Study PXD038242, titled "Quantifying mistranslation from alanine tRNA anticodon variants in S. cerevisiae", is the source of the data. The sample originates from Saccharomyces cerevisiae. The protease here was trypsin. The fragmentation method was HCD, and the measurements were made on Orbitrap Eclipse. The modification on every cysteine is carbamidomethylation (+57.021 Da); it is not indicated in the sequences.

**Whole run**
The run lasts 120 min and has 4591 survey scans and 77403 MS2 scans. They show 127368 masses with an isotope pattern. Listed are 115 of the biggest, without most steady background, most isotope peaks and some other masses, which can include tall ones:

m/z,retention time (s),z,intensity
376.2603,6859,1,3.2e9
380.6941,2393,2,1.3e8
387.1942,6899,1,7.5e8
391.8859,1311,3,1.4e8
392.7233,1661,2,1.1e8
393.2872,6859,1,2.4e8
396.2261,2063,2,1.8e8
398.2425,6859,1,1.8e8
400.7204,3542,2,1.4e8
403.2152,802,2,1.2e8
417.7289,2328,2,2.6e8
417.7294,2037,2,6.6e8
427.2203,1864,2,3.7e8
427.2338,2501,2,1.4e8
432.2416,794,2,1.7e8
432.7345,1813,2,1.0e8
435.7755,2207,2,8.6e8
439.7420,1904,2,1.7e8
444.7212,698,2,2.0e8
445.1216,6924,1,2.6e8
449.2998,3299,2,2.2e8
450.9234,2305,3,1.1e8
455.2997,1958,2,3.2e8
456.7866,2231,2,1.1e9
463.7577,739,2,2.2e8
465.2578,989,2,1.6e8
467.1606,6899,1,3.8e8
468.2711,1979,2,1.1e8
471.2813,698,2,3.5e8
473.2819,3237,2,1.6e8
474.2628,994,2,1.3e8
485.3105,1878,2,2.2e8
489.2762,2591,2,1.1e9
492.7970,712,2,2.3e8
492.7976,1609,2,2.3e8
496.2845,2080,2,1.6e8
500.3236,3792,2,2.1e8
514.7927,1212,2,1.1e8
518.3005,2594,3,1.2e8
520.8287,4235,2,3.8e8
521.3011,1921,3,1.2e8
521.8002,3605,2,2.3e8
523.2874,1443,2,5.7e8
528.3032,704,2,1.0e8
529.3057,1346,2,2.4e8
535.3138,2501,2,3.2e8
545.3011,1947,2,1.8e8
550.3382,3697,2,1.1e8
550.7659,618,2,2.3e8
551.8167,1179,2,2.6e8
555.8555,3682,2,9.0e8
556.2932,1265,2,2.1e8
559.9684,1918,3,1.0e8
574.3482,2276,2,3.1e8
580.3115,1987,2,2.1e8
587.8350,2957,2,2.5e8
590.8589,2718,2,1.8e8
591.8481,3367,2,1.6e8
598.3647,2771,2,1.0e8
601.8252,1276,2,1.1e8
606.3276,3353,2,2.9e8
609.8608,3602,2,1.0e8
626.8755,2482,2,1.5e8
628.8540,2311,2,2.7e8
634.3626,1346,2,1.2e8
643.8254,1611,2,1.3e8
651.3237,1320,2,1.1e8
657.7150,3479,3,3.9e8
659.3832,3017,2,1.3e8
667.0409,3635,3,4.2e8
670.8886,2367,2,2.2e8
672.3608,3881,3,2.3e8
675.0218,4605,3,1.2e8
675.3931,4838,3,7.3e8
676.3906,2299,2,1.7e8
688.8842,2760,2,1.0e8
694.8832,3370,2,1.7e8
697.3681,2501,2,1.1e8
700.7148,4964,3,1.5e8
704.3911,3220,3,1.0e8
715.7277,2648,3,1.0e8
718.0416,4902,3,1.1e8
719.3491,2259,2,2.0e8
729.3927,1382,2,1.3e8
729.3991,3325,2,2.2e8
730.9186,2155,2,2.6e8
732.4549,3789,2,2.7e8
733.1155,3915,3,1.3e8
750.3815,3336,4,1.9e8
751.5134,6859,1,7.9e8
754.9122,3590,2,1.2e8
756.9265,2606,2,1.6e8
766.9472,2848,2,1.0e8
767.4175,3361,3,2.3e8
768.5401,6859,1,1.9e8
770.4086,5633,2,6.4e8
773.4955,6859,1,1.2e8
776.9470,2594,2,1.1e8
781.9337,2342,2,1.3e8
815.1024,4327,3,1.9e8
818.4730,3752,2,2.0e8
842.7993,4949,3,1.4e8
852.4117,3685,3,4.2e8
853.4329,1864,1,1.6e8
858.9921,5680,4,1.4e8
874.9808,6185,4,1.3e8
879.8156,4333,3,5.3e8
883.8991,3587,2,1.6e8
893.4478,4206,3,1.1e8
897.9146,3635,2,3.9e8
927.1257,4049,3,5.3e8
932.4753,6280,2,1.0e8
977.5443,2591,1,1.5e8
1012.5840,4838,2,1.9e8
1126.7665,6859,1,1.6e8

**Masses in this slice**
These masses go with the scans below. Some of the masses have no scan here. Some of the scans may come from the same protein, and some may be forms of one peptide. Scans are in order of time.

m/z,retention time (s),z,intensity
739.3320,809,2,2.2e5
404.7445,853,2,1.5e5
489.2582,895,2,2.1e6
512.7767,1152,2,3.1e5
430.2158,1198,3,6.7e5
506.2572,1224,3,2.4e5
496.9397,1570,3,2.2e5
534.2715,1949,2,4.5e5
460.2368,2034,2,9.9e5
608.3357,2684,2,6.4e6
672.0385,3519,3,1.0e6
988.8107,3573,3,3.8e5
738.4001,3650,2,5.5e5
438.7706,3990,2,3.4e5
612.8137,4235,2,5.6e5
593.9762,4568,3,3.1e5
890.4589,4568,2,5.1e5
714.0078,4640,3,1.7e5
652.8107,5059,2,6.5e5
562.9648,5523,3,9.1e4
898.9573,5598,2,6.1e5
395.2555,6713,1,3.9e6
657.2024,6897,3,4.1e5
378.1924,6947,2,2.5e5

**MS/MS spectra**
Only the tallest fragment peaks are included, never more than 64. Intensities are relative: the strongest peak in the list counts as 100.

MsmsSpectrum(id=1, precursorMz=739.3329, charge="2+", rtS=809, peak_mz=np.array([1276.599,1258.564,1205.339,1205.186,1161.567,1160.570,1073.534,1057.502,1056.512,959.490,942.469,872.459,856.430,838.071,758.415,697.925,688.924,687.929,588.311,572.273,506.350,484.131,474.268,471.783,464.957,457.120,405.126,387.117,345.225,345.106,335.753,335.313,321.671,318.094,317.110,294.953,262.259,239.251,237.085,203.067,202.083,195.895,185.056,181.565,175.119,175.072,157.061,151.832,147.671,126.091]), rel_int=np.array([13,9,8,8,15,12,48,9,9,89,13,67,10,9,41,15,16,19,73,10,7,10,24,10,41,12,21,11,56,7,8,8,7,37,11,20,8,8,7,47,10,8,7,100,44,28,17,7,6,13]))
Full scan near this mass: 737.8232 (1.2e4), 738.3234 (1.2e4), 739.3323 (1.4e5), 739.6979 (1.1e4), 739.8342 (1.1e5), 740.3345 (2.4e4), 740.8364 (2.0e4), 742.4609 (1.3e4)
Proposed peptide: SDDSNSNK[+42.0106]NEGIR (secure, 99%)
From: RNA-binding suppressor of PAS kinase protein 1 (RBS1, Q05672)
Interpreted peaks: 126.091 imm K(ac)-NH3, 175.072 a2, 175.119 y1, 185.056 b2-H2O, 202.083 int. SN, 203.067 b2, 317.110 int. DSN, 318.094 b3, 345.225 y3, 387.117 b4-H2O, 405.126 b4, 474.268 y4, 572.273 y10-NH3 2+, 588.311 y5, 758.415 y6, 872.459 y7, 942.469 y8-NH3, 959.490 y8, 1056.512 y9-NH3, 1073.534 y9, 1160.570 y10, 1161.567 y10 13C, 1258.564 y11-NH3

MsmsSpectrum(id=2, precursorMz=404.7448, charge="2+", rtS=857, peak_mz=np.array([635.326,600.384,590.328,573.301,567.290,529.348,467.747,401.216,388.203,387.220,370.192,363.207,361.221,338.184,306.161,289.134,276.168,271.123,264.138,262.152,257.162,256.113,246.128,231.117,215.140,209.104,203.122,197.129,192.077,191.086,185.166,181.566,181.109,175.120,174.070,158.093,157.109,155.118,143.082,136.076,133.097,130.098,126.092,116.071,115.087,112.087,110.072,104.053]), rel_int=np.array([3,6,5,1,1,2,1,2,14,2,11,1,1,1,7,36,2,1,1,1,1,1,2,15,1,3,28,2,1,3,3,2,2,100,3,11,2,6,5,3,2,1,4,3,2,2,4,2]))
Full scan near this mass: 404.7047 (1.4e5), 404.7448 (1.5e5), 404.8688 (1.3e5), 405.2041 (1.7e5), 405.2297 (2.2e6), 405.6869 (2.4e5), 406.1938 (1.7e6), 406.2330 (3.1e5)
Proposed peptide: AHAIQIR (favoured, 75%)
From: Dilute domain-containing protein YPR089W (YPR089W, O13585), if the peptide is right
Interpreted peaks: 110.072 imm H, 112.087 imm R-NH3, 157.109 y1-H2O, 158.093 y1-NH3, 175.120 y1, 181.109 a2, 209.104 b2, 529.348 y4, 600.384 y5

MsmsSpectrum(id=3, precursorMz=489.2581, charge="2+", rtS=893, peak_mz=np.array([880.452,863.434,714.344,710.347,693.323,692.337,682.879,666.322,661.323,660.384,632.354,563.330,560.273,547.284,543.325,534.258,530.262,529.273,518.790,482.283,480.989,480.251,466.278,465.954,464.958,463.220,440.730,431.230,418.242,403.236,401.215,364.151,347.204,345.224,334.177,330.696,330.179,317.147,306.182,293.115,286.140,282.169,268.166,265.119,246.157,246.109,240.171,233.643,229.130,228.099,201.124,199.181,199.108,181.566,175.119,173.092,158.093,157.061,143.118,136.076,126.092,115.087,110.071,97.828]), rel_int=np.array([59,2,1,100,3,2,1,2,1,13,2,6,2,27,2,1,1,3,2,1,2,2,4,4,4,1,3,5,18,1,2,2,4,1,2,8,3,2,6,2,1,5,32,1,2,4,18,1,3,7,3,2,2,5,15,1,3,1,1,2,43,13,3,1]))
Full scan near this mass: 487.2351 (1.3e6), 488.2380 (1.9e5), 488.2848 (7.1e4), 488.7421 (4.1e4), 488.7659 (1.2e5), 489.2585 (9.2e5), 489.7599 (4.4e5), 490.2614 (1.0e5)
Proposed peptide: PK[+42.0106]YEATAR (secure, 99%)
From: Ubiquitin-conjugating enzyme E2 4 (UBC4, P15731)
Interpreted peaks: 126.092 imm K(ac)-NH3, 136.076 imm Y, 143.118 imm K(ac), 158.093 y1-NH3, 173.092 int. AT, 175.119 y1, 229.130 y2-NH3, 240.171 a2, 246.157 y2, 265.119 int. YE-CO, 268.166 b2, 293.115 int. YE, 306.182 int. K[+42.0106]Y-CO, 330.179 y3-NH3, 334.177 int. K[+42.0106]Y, 347.204 y3, 364.151 int. YEA, 401.215 y4-NH3, 403.236 a3, 418.242 y4, 431.230 b3, 440.730 y7 2+, 463.220 int. K[+42.0106]YE, 480.251 precursor-H2O 2+, 529.273 y5-H2O, 530.262 y5-NH3, 534.258 int. K[+42.0106]YEA, 547.284 y5, 560.273 b4, 692.337 y6-H2O, 693.323 y6-NH3, 710.347 y6, 714.344 b6-H2O, 863.434 y7-NH3, 880.452 y7

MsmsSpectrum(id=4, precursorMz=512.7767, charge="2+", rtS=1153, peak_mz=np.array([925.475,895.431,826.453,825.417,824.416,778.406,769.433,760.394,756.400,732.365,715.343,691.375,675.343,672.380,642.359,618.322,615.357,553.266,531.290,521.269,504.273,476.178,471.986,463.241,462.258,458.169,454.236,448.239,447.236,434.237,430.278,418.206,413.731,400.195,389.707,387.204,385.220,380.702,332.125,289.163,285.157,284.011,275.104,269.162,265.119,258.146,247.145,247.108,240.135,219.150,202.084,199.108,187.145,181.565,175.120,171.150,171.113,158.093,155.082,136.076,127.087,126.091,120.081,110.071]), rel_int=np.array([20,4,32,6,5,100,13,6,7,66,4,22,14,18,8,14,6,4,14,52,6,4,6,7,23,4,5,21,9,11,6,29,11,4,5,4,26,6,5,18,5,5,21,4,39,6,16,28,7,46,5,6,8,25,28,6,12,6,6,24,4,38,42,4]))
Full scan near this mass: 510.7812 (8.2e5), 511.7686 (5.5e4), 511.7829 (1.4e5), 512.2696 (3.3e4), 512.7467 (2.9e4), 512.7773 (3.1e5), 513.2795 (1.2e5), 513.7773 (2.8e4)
Proposed peptide: VFSK[+42.0106]SSTAR (secure, 99%)
From: Altered inheritance of mitochondria protein 19, mitochondrial (AIM19, P40502)
Interpreted peaks: 120.081 imm F, 126.091 imm K(ac)-NH3, 158.093 y1-NH3, 175.120 y1, 219.150 a2, 247.145 b2, 380.702 y7-H2O 2+, 389.707 y7 2+, 434.237 y4, 454.236 y8-H2O 2+, 463.241 y8 2+, 521.269 y5, 691.375 y6, 760.394 y7-H2O, 778.406 y7, 925.475 y8

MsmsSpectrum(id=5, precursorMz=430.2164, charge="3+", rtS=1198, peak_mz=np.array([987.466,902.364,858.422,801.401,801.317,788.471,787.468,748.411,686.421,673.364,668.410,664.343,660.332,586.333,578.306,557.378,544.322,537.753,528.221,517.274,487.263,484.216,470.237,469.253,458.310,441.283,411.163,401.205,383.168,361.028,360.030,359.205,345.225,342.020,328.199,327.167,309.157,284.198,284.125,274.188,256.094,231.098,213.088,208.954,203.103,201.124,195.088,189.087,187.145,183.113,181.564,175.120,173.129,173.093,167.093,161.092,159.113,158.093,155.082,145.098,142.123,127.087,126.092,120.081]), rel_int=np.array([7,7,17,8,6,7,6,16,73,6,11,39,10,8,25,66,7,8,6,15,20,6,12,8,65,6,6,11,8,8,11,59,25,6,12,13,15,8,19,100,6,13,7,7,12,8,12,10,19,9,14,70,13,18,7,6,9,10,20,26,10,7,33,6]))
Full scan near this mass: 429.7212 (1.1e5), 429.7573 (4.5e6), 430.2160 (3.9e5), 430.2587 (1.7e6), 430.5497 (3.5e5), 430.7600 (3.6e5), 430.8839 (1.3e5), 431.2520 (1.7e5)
Proposed peptide: ITSEGHFQDVR (secure, 99%)
From: NADPH-dependent diflavin oxidoreductase 1 (TAH18, Q12181)
Interpreted peaks: 120.081 imm F, 158.093 y1-NH3, 175.120 y1, 187.145 a2, 274.188 y2, 401.205 y6 2+, 411.163 int. SEGH, 517.274 y4, 528.221 int. HFQD, 537.753 y9 2+, 664.343 y5, 801.401 y6, 858.422 y7, 987.466 y8

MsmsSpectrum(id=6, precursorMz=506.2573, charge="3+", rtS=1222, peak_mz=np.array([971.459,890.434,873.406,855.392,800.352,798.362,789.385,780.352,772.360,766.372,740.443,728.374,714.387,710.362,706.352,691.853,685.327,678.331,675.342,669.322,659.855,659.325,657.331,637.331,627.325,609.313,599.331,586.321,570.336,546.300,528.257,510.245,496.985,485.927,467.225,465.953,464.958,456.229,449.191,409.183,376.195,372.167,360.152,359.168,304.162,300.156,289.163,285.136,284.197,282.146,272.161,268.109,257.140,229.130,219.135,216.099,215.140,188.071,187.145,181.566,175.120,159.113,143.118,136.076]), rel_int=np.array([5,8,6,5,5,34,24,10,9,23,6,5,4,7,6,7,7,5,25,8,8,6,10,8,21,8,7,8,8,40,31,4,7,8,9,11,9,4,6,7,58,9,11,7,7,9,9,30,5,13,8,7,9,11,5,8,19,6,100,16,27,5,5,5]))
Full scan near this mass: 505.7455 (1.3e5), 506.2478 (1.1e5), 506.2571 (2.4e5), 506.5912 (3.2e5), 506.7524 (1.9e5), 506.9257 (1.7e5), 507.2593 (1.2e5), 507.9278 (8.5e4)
Proposed peptide: FHSVGVTNEK[+42.0106]SNR (secure, 99%)
From: Bud site selection protein RAX1 (RAX1, Q08760)
Interpreted peaks: 143.118 imm K(ac), 175.120 y1, 216.099 int. TN, 257.140 a2, 272.161 int. EK[+42.0106]-CO, 282.146 int. EK[+42.0106]-H2O, 285.136 b2, 289.163 y2, 300.156 int. EK[+42.0106], 359.168 y3-NH3, 372.167 b3, 376.195 y3, 510.245 b5-H2O, 528.257 b5, 546.300 y4, 599.331 a6, 609.313 b6-H2O, 627.325 b6, 657.331 y5-H2O, 675.342 y5, 710.362 b7-H2O, 728.374 b7, 772.360 y6-NH3, 789.385 y6, 873.406 y7-NH3, 890.434 y7, 971.459 b9

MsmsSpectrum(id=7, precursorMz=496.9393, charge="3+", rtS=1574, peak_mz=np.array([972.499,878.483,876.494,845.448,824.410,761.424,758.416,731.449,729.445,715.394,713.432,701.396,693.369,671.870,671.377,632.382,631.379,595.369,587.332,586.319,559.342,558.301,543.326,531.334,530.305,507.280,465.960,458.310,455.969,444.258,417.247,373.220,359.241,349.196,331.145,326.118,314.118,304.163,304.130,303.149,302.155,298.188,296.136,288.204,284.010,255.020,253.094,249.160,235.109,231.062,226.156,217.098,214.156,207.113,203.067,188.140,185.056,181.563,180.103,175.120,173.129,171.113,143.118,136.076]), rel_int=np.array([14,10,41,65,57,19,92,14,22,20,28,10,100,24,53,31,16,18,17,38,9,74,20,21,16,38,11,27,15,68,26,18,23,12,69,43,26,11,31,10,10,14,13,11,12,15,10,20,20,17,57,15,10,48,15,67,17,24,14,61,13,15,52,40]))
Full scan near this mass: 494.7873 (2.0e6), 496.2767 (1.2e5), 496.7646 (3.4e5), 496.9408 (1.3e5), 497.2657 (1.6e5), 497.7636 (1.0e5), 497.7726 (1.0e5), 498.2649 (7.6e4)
Proposed peptide: FK[+42.0106]SAHYK[+42.0106]K[+42.0106]PTR (probable, 90%)
From: Chromatin-remodeling complex subunit IES6 (IES6, P32617)
Interpreted peaks: 136.076 imm Y, 143.118 imm K(ac), 175.120 y1, 373.220 y3, 507.280 y7 2+, 543.326 y4, 586.319 y9 2+, 713.432 y5, 876.494 y6

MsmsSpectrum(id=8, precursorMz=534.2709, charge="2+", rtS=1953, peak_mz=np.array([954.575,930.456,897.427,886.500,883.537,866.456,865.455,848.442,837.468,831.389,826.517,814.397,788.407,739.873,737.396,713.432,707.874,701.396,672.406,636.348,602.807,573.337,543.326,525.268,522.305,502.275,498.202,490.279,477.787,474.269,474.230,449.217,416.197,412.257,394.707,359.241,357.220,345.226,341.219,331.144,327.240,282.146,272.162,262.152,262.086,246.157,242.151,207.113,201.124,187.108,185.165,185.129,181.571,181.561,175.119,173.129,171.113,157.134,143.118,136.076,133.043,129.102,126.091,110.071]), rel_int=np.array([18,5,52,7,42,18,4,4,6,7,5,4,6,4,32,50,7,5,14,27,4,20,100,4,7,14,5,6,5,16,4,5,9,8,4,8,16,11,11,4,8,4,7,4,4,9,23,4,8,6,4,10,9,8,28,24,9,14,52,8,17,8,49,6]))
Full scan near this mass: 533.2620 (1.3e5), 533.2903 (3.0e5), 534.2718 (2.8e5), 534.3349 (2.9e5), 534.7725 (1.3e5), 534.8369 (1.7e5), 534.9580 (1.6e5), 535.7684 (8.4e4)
Proposed peptide: GICTNYIAR (secure, 99%)
From: NADPH-dependent diflavin oxidoreductase 1 (TAH18, Q12181)
Interpreted peaks: 133.043 imm C(cam), 136.076 imm Y, 143.118 a2, 171.113 b2, 175.119 y1, 246.157 y2, 331.144 b3, 359.241 y3, 449.217 y7 2+, 522.305 y4, 525.268 precursor-H2O 2+, 636.348 y5, 737.396 y6, 897.427 y7

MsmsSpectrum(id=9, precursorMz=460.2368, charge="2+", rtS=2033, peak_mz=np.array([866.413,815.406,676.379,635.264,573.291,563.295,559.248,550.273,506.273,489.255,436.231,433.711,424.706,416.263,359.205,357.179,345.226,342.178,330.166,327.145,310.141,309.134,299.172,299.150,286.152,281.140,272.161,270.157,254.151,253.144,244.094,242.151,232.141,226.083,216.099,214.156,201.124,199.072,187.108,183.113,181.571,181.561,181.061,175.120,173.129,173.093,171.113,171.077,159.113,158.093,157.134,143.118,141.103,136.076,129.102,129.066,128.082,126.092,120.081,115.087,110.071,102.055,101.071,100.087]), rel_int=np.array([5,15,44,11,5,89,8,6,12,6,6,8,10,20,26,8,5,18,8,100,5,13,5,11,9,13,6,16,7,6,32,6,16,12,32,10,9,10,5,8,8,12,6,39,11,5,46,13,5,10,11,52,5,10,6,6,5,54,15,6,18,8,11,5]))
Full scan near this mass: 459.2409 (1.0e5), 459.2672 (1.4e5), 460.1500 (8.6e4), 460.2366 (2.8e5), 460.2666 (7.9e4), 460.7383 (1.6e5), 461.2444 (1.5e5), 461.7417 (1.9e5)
Proposed peptide: NEIGFPSR (secure, 98%)
From: Chromatin-remodeling complex subunit IES6 (IES6, P32617)
Interpreted peaks: 102.055 imm E, 120.081 imm F, 158.093 y1-NH3, 175.120 y1, 216.099 a2, 226.083 b2-H2O, 244.094 b2, 342.178 y3-NH3, 357.179 b3, 359.205 y3, 506.273 y4, 563.295 y5, 676.379 y6

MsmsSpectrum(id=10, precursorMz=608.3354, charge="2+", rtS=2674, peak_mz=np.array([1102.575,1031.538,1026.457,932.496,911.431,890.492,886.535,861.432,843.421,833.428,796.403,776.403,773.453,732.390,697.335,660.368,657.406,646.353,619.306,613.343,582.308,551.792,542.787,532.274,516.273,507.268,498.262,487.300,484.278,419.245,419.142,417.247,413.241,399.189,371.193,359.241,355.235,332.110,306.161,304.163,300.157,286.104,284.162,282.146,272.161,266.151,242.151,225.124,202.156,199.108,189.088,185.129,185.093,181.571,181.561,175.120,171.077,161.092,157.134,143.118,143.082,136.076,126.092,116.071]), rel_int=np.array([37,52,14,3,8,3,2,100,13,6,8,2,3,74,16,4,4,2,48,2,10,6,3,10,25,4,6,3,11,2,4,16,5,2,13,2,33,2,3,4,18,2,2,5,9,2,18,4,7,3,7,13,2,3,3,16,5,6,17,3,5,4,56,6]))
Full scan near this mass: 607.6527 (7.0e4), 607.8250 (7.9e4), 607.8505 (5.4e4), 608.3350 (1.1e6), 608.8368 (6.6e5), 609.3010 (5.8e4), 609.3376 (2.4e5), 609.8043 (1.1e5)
Proposed peptide: IAK[+42.0106]ELSDLER (secure, 99%)
From: Ubiquitin-conjugating enzyme E2 4 (UBC4, P15731)
Interpreted peaks: 126.092 imm K(ac)-NH3, 143.118 imm K(ac), 157.134 a2, 175.120 y1, 185.129 b2, 242.151 int. AK[+42.0106], 272.161 int. K[+42.0106]E-CO, 282.146 int. K[+42.0106]E-H2O, 300.157 int. K[+42.0106]E, 304.163 y2, 355.235 b3, 371.193 int. AK[+42.0106]E, 413.241 int. K[+42.0106]EL, 417.247 y3, 484.278 b4, 507.268 y8-H2O 2+, 516.273 y8 2+, 532.274 y4, 542.787 y9-H2O 2+, 551.792 y9 2+, 619.306 y5, 732.390 y6, 843.421 y7-H2O, 861.432 y7, 1031.538 y8, 1102.575 y9

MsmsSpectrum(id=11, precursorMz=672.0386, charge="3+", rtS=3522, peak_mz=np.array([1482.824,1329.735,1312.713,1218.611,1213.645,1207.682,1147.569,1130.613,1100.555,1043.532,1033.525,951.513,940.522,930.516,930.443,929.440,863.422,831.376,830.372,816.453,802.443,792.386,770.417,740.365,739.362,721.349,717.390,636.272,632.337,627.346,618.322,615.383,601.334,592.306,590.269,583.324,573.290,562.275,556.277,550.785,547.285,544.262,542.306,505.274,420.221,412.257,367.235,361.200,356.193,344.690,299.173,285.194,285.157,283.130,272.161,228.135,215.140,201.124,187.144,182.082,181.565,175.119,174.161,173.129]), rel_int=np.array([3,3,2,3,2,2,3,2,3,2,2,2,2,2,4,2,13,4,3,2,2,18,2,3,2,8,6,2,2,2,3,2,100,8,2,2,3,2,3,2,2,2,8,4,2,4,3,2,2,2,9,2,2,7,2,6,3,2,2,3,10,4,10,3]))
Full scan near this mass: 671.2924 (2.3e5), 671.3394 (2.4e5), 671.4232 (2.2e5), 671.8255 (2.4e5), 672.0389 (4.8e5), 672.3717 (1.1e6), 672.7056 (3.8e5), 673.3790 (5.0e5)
Proposed peptide: INALLTK[+42.0106]ANK[+42.0106]AAESSTAAR (probable, 90%)
From: Chromatin-remodeling complex subunit IES6 (IES6, P32617)
Interpreted peaks: 175.119 y1, 228.135 b2, 299.173 b3, 356.193 int. K[+42.0106]AN, 412.257 b4, 505.274 y5, 592.306 y6, 721.349 y7, 792.386 y8, 863.422 y9, 1033.525 y10, 1147.569 y11, 1218.611 y12

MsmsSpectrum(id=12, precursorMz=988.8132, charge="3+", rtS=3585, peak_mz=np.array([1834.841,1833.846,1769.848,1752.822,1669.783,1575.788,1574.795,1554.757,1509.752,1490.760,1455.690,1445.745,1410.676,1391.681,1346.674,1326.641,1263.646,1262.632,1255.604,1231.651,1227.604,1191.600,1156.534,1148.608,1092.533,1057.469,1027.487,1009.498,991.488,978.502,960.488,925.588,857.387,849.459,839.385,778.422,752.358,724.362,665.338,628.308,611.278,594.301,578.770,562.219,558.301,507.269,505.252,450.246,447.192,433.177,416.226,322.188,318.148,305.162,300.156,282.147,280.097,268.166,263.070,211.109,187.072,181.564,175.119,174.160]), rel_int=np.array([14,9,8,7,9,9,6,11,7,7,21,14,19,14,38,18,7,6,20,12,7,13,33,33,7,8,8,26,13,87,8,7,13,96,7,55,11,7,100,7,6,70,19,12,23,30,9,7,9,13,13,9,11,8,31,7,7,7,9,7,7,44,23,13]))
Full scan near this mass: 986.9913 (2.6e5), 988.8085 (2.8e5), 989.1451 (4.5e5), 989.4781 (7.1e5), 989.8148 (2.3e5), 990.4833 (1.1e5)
Proposed peptide: unknown

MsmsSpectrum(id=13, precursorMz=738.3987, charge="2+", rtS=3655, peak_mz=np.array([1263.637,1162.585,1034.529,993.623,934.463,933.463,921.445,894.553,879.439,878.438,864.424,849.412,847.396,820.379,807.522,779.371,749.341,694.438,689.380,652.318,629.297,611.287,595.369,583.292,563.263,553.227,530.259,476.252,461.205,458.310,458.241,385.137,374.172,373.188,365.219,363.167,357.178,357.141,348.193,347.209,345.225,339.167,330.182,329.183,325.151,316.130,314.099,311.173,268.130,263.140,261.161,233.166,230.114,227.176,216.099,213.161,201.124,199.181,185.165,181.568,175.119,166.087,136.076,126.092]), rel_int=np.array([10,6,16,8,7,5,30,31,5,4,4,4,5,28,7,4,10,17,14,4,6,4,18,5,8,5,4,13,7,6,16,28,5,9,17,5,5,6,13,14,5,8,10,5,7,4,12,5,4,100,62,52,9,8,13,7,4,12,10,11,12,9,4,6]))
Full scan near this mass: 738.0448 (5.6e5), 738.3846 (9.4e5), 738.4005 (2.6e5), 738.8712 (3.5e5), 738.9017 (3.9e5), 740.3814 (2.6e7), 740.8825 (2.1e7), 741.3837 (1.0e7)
Proposed peptide: IVTQLGANELFDR (probable, 90%)
From: NADPH-dependent diflavin oxidoreductase 1 (TAH18, Q12181)
Interpreted peaks: 175.119 y1, 185.165 a2, 213.161 b2, 847.396 y7-NH3, 864.424 y7, 921.445 y8, 1034.529 y9, 1162.585 y10, 1263.637 y11

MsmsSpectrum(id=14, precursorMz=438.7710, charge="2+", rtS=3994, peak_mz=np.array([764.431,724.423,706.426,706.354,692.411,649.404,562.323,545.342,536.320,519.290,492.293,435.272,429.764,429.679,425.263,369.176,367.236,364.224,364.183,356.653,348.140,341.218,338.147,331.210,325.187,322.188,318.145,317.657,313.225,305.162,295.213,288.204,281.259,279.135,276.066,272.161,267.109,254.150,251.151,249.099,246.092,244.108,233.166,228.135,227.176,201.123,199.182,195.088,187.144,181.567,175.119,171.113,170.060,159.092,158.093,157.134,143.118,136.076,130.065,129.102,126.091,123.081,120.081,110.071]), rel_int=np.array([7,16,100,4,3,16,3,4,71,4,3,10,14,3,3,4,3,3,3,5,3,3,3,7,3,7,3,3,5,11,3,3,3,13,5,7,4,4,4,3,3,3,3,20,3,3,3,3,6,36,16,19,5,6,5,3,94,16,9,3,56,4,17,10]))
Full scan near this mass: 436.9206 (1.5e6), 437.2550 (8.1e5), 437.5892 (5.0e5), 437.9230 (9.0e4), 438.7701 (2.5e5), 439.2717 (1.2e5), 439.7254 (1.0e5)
Proposed peptide: GLGITLFR (secure, 99%)
From: Mitochondrial ornithine transporter 1 (ORT1, Q12375)
Interpreted peaks: 120.081 imm F, 143.118 a2, 158.093 y1-NH3, 171.113 b2, 175.119 y1, 228.135 b3, 254.150 int. GIT-H2O, 272.161 int. GIT, 305.162 y2-NH3, 313.225 a4, 322.188 y2, 341.218 b4, 429.764 precursor-H2O 2+, 435.272 y3, 519.290 y4-NH3, 536.320 y4, 649.404 y5, 706.426 y6

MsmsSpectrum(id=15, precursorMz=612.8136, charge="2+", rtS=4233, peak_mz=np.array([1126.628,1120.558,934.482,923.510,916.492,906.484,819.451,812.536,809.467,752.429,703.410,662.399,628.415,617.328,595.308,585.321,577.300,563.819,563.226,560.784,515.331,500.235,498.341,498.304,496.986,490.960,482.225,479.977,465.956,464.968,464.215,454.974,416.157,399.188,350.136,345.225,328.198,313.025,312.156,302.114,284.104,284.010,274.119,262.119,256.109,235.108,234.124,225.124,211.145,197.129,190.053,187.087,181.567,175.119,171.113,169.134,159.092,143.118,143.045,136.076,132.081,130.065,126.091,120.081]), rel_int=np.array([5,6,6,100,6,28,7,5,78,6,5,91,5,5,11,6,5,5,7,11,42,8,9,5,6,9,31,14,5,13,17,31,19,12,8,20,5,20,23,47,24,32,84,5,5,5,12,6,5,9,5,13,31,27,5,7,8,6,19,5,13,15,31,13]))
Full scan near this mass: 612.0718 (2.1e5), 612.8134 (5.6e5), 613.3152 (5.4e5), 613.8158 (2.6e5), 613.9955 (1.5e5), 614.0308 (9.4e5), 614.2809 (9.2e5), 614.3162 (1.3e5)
Proposed peptide: DWNFFK[+42.0106]K[+42.0106]R (probable, 90%)
From: Dilute domain-containing protein YPR089W (YPR089W, O13585)
Interpreted peaks: 120.081 imm F, 126.091 imm K(ac)-NH3, 143.118 imm K(ac), 159.092 imm W, 175.119 y1, 234.124 int. NF-CO, 262.119 int. NF, 274.119 a2, 284.104 b2-H2O, 302.114 b2, 328.198 y2-NH3, 345.225 y2, 416.157 b3, 498.304 y3-NH3, 515.331 y3, 563.226 b4, 662.399 y4, 809.467 y5, 906.484 y6-NH3, 923.510 y6

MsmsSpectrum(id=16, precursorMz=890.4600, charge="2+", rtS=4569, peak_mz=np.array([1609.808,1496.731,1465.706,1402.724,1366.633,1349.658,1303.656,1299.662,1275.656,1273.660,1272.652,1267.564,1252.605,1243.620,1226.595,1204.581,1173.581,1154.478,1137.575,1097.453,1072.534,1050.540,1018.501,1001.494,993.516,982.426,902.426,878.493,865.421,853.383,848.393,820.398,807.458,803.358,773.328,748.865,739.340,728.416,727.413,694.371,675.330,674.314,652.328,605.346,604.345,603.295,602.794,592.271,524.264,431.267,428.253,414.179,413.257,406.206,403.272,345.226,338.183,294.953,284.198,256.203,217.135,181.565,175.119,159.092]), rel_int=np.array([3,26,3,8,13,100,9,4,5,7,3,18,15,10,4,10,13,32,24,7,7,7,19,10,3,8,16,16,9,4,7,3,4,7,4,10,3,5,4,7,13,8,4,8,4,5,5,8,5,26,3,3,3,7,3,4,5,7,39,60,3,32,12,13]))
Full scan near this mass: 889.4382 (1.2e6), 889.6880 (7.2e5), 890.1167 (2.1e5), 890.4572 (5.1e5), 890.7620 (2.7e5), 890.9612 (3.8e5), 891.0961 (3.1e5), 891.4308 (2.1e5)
Proposed peptide: K[+42.0106]LFPDSGDALK[+42.0106]WYR (probable, 90%)
From: RNA exonuclease NGL2 (NGL2, Q03264)
Interpreted peaks: 159.092 imm W, 175.119 y1, 256.203 a2, 284.198 b2, 338.183 y2, 403.272 a3, 413.257 b3-H2O, 431.267 b3, 524.264 y3, 675.330 y11 2+, 694.371 y4, 748.865 y12 2+, 807.458 y5, 878.493 y6, 902.426 b8, 993.516 y7, 1050.540 y8, 1137.575 y9, 1252.605 y10, 1349.658 y11, 1496.731 y12, 1609.808 y13

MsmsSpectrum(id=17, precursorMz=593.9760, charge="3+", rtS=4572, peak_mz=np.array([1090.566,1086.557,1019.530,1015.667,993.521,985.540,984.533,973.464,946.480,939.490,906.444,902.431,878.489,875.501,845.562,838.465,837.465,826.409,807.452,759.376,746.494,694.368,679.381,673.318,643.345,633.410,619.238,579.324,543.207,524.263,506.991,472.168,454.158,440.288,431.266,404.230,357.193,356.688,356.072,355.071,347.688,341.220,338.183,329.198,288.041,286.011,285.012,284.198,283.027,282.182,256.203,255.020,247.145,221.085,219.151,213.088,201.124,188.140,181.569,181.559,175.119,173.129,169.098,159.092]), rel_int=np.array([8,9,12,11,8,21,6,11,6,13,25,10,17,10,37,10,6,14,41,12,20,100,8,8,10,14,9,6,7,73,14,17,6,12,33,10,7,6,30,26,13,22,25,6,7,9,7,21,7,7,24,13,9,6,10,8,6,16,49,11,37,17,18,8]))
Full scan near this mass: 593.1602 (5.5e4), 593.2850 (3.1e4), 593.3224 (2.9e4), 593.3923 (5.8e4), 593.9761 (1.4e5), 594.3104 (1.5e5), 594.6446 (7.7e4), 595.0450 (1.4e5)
The same neutral mass as scan 16, at another charge and at about the same time. Shared peaks include that scan's b8, y1, y2, y3, y4, y5, y6 and y7.
Proposed peptide: K[+42.0106]LFPDSGDALK[+42.0106]WYR (probable, 90%)
From: RNA exonuclease NGL2 (NGL2, Q03264)
Interpreted peaks: 159.092 imm W, 175.119 y1, 213.088 int. PD, 256.203 a2, 284.198 b2, 329.198 int. K[+42.0106]W-CO, 338.183 y2, 347.688 y4 2+, 356.688 b6-H2O 2+, 357.193 int. K[+42.0106]W, 404.230 y5 2+, 431.266 b3, 472.168 int. PDSGD, 524.263 y3, 543.207 int. PDSGDA, 643.345 b5, 694.368 y4, 807.452 y5, 878.489 y6, 902.431 b8, 973.464 b9, 993.521 y7, 1086.557 b10

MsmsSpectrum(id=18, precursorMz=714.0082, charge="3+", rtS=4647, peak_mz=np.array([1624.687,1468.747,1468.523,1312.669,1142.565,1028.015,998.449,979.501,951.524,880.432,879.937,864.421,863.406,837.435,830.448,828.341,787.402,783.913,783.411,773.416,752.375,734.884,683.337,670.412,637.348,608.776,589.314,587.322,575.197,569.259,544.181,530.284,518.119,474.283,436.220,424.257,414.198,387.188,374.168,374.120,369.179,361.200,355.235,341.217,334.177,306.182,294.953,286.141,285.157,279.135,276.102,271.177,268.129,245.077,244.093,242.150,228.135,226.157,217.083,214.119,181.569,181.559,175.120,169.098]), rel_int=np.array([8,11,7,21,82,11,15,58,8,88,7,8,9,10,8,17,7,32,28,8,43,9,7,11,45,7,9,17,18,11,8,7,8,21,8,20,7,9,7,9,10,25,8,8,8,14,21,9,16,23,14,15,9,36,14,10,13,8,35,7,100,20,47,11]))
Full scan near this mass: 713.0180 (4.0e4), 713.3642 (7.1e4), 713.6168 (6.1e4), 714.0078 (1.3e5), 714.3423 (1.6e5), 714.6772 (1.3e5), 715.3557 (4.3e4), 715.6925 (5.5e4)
Proposed peptide: DEENSPGVK[+42.0106]YVQDYLWR (secure, 99%)
From: NADPH-dependent diflavin oxidoreductase 1 (TAH18, Q12181)
Interpreted peaks: 175.120 y1, 217.083 a2, 228.135 int. VQ, 244.093 int. EN, 245.077 b2, 306.182 int. K[+42.0106]Y-CO, 334.177 int. K[+42.0106]Y, 361.200 y2, 374.120 b3, 424.257 int. PGVK[+42.0106], 474.283 y3, 575.197 b5, 587.322 int. PGVK[+42.0106]Y, 637.348 y4, 734.884 y11 2+, 752.375 y5, 783.411 y12 2+, 783.913 y12 2+ 13C, 828.341 b8, 863.406 y6-NH3, 880.432 y6, 979.501 y7, 998.449 b9, 1142.565 y8, 1312.669 y9

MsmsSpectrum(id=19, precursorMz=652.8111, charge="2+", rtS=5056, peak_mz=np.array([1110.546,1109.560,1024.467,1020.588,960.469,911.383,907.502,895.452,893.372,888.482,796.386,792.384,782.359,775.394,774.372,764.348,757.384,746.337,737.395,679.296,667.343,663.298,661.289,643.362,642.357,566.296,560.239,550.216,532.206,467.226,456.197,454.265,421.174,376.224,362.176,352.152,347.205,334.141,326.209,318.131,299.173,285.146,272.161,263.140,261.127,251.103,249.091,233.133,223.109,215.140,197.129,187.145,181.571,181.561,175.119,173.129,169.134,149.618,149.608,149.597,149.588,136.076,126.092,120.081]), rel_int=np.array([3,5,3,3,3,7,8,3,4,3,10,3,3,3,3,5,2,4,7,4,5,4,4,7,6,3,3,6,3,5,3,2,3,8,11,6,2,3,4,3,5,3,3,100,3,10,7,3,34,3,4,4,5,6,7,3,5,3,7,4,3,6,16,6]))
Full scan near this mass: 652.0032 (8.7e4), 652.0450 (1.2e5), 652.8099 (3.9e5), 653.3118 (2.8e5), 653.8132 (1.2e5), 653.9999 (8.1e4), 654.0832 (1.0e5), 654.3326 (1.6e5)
Proposed peptide: SYTSELTM[+15.9949]LPF (secure, 99%)
From: 1-acyl-sn-glycerol-3-phosphate acyltransferase (SLC1, P33333)
Interpreted peaks: 120.081 imm F, 136.076 imm Y, 187.145 int. LT-CO, 197.129 int. LT-H2O, 215.140 int. LT, 223.109 a2, 233.133 int. M[+15.9949]L-CO, 249.091 int. TM[+15.9949], 251.103 b2, 261.127 int. M[+15.9949]L, 263.140 y2, 318.131 int. TSE, 334.141 b3-H2O, 352.152 b3, 362.176 int. LTM[+15.9949], 376.224 y3, 421.174 b4-H2O, 550.216 b5-H2O, 663.298 b6-H2O, 737.395 y6, 764.348 b7-H2O, 782.359 b7, 911.383 b8-H2O, 1024.467 b9-H2O

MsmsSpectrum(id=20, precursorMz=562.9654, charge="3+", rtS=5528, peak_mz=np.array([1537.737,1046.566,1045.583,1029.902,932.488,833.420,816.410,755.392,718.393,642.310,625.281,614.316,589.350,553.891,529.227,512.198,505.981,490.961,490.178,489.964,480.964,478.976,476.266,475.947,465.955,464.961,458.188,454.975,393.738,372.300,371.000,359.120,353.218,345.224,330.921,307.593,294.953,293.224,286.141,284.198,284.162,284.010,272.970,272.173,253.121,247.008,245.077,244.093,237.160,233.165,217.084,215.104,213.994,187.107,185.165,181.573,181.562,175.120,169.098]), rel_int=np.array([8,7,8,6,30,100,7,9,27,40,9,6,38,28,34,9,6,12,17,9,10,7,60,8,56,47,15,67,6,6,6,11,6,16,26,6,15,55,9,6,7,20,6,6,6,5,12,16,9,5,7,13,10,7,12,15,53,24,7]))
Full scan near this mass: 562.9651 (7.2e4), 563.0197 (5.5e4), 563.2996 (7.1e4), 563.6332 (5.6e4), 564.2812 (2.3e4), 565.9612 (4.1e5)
Proposed peptide: NEDVALIVDEIMK[+42.0106]R (secure, 99%)
From: Bud site selection protein RAX1 (RAX1, Q08760)
Interpreted peaks: 175.120 y1, 187.107 int. DV-CO, 215.104 int. DV, 217.084 int. ED-CO, 244.093 b2, 245.077 int. ED, 284.198 int. VAL, 286.141 int. DVA, 345.224 y2, 359.120 b3, 458.188 b4, 476.266 y3, 512.198 b5-NH3, 529.227 b5, 589.350 y4, 614.316 a6, 625.281 b6-NH3, 642.310 b6, 718.393 y5, 755.392 b7, 833.420 y6, 932.488 y7

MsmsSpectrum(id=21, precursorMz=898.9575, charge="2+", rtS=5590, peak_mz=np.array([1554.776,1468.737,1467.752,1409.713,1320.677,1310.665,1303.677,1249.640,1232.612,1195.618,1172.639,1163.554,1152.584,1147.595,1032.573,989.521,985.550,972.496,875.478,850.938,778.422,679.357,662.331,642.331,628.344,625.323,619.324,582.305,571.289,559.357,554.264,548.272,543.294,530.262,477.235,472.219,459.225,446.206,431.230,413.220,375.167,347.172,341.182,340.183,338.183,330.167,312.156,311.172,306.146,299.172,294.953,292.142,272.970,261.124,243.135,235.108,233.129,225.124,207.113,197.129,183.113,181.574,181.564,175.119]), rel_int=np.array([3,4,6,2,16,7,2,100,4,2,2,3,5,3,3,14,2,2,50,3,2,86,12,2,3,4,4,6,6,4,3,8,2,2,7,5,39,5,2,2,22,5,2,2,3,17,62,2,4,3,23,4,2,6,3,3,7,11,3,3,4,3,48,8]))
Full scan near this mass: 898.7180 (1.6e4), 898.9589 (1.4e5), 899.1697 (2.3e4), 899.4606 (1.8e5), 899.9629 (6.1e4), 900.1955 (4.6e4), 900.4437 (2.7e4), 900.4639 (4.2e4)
Proposed peptide: no reliable match

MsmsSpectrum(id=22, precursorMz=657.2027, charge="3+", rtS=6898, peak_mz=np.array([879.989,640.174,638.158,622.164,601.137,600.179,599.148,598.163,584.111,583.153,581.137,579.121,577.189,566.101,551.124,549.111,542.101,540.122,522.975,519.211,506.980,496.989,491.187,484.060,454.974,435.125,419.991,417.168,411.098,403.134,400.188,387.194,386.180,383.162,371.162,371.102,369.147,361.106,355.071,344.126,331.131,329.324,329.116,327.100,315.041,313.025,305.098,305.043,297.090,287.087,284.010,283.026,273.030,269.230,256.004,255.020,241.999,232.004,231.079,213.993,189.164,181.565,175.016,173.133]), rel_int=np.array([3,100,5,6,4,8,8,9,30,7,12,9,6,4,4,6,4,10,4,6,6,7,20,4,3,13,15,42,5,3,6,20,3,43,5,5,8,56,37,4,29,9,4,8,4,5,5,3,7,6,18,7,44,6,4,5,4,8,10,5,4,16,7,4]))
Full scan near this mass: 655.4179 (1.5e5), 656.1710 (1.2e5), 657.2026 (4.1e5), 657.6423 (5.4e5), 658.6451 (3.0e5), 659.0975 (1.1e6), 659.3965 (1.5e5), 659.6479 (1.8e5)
Proposed peptide: no peptide assigned

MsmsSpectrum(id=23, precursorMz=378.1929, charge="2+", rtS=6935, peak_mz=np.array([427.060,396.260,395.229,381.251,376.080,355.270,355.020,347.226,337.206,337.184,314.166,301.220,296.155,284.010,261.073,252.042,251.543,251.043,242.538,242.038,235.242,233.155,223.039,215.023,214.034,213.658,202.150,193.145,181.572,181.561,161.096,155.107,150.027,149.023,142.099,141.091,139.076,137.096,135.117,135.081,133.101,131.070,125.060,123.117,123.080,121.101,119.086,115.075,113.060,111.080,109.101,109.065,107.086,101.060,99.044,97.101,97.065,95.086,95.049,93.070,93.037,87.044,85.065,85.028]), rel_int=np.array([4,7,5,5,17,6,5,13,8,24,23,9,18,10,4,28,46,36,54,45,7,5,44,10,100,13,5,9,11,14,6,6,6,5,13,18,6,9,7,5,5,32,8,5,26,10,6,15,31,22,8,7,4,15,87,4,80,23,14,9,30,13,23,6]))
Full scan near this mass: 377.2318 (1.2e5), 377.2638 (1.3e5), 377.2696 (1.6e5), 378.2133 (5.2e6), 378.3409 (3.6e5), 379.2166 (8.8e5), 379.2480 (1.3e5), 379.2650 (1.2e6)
Proposed peptide: unidentified

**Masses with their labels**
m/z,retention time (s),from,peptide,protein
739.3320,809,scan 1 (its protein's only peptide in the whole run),SDDSNSNK[+42.0106]NEGIR,RBS1 (rests on one peptide)
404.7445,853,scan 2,AHAIQIR (uncertain),"YPR089W, if the peptide is right"
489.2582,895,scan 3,PK[+42.0106]YEATAR,UBC4
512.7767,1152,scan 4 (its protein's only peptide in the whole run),VFSK[+42.0106]SSTAR,AIM19 (rests on one peptide)
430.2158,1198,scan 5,ITSEGHFQDVR,TAH18
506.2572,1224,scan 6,FHSVGVTNEK[+42.0106]SNR,RAX1
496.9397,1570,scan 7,FK[+42.0106]SAHYK[+42.0106]K[+42.0106]PTR,IES6
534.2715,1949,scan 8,GICTNYIAR,TAH18
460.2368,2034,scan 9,NEIGFPSR,IES6
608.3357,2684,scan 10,IAK[+42.0106]ELSDLER,UBC4
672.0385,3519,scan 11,INALLTK[+42.0106]ANK[+42.0106]AAESSTAAR,IES6
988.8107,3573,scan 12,unlabelled,-
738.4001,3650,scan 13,IVTQLGANELFDR,TAH18
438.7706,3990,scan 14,GLGITLFR,ORT1
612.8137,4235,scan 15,DWNFFK[+42.0106]K[+42.0106]R,YPR089W
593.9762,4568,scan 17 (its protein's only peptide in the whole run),K[+42.0106]LFPDSGDALK[+42.0106]WYR,NGL2 (rests on one peptide)
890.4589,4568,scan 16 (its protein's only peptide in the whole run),K[+42.0106]LFPDSGDALK[+42.0106]WYR,NGL2 (rests on one peptide)
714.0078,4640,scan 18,DEENSPGVK[+42.0106]YVQDYLWR,TAH18
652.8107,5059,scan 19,SYTSELTM[+15.9949]LPF,SLC1
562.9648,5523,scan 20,NEDVALIVDEIMK[+42.0106]R,RAX1
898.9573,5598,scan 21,unlabelled,-
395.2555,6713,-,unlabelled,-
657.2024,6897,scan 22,unlabelled,-
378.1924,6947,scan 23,unlabelled,-

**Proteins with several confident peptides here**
- Scans 3 and 10: 2 peptides of Ubiquitin-conjugating enzyme E2 4 (UBC4, P15731). These scans cover residues 7-16 and 133-140 of its 148 residues.
- Scans 5, 8, 13 and 18: 4 peptides of NADPH-dependent diflavin oxidoreductase 1 (TAH18, Q12181). These scans cover residues 125-137, 237-247, 445-453 and 540-556 of its 623 residues.
- Scans 6 and 20: 2 peptides of Bud site selection protein RAX1 (RAX1, Q08760). These scans cover residues 152-165 and 265-277 of its 435 residues.
- Scans 7, 9 and 11: 3 peptides of Chromatin-remodeling complex subunit IES6 (IES6, P32617). These scans cover residues 40-58 and 74-92 of its 166 residues.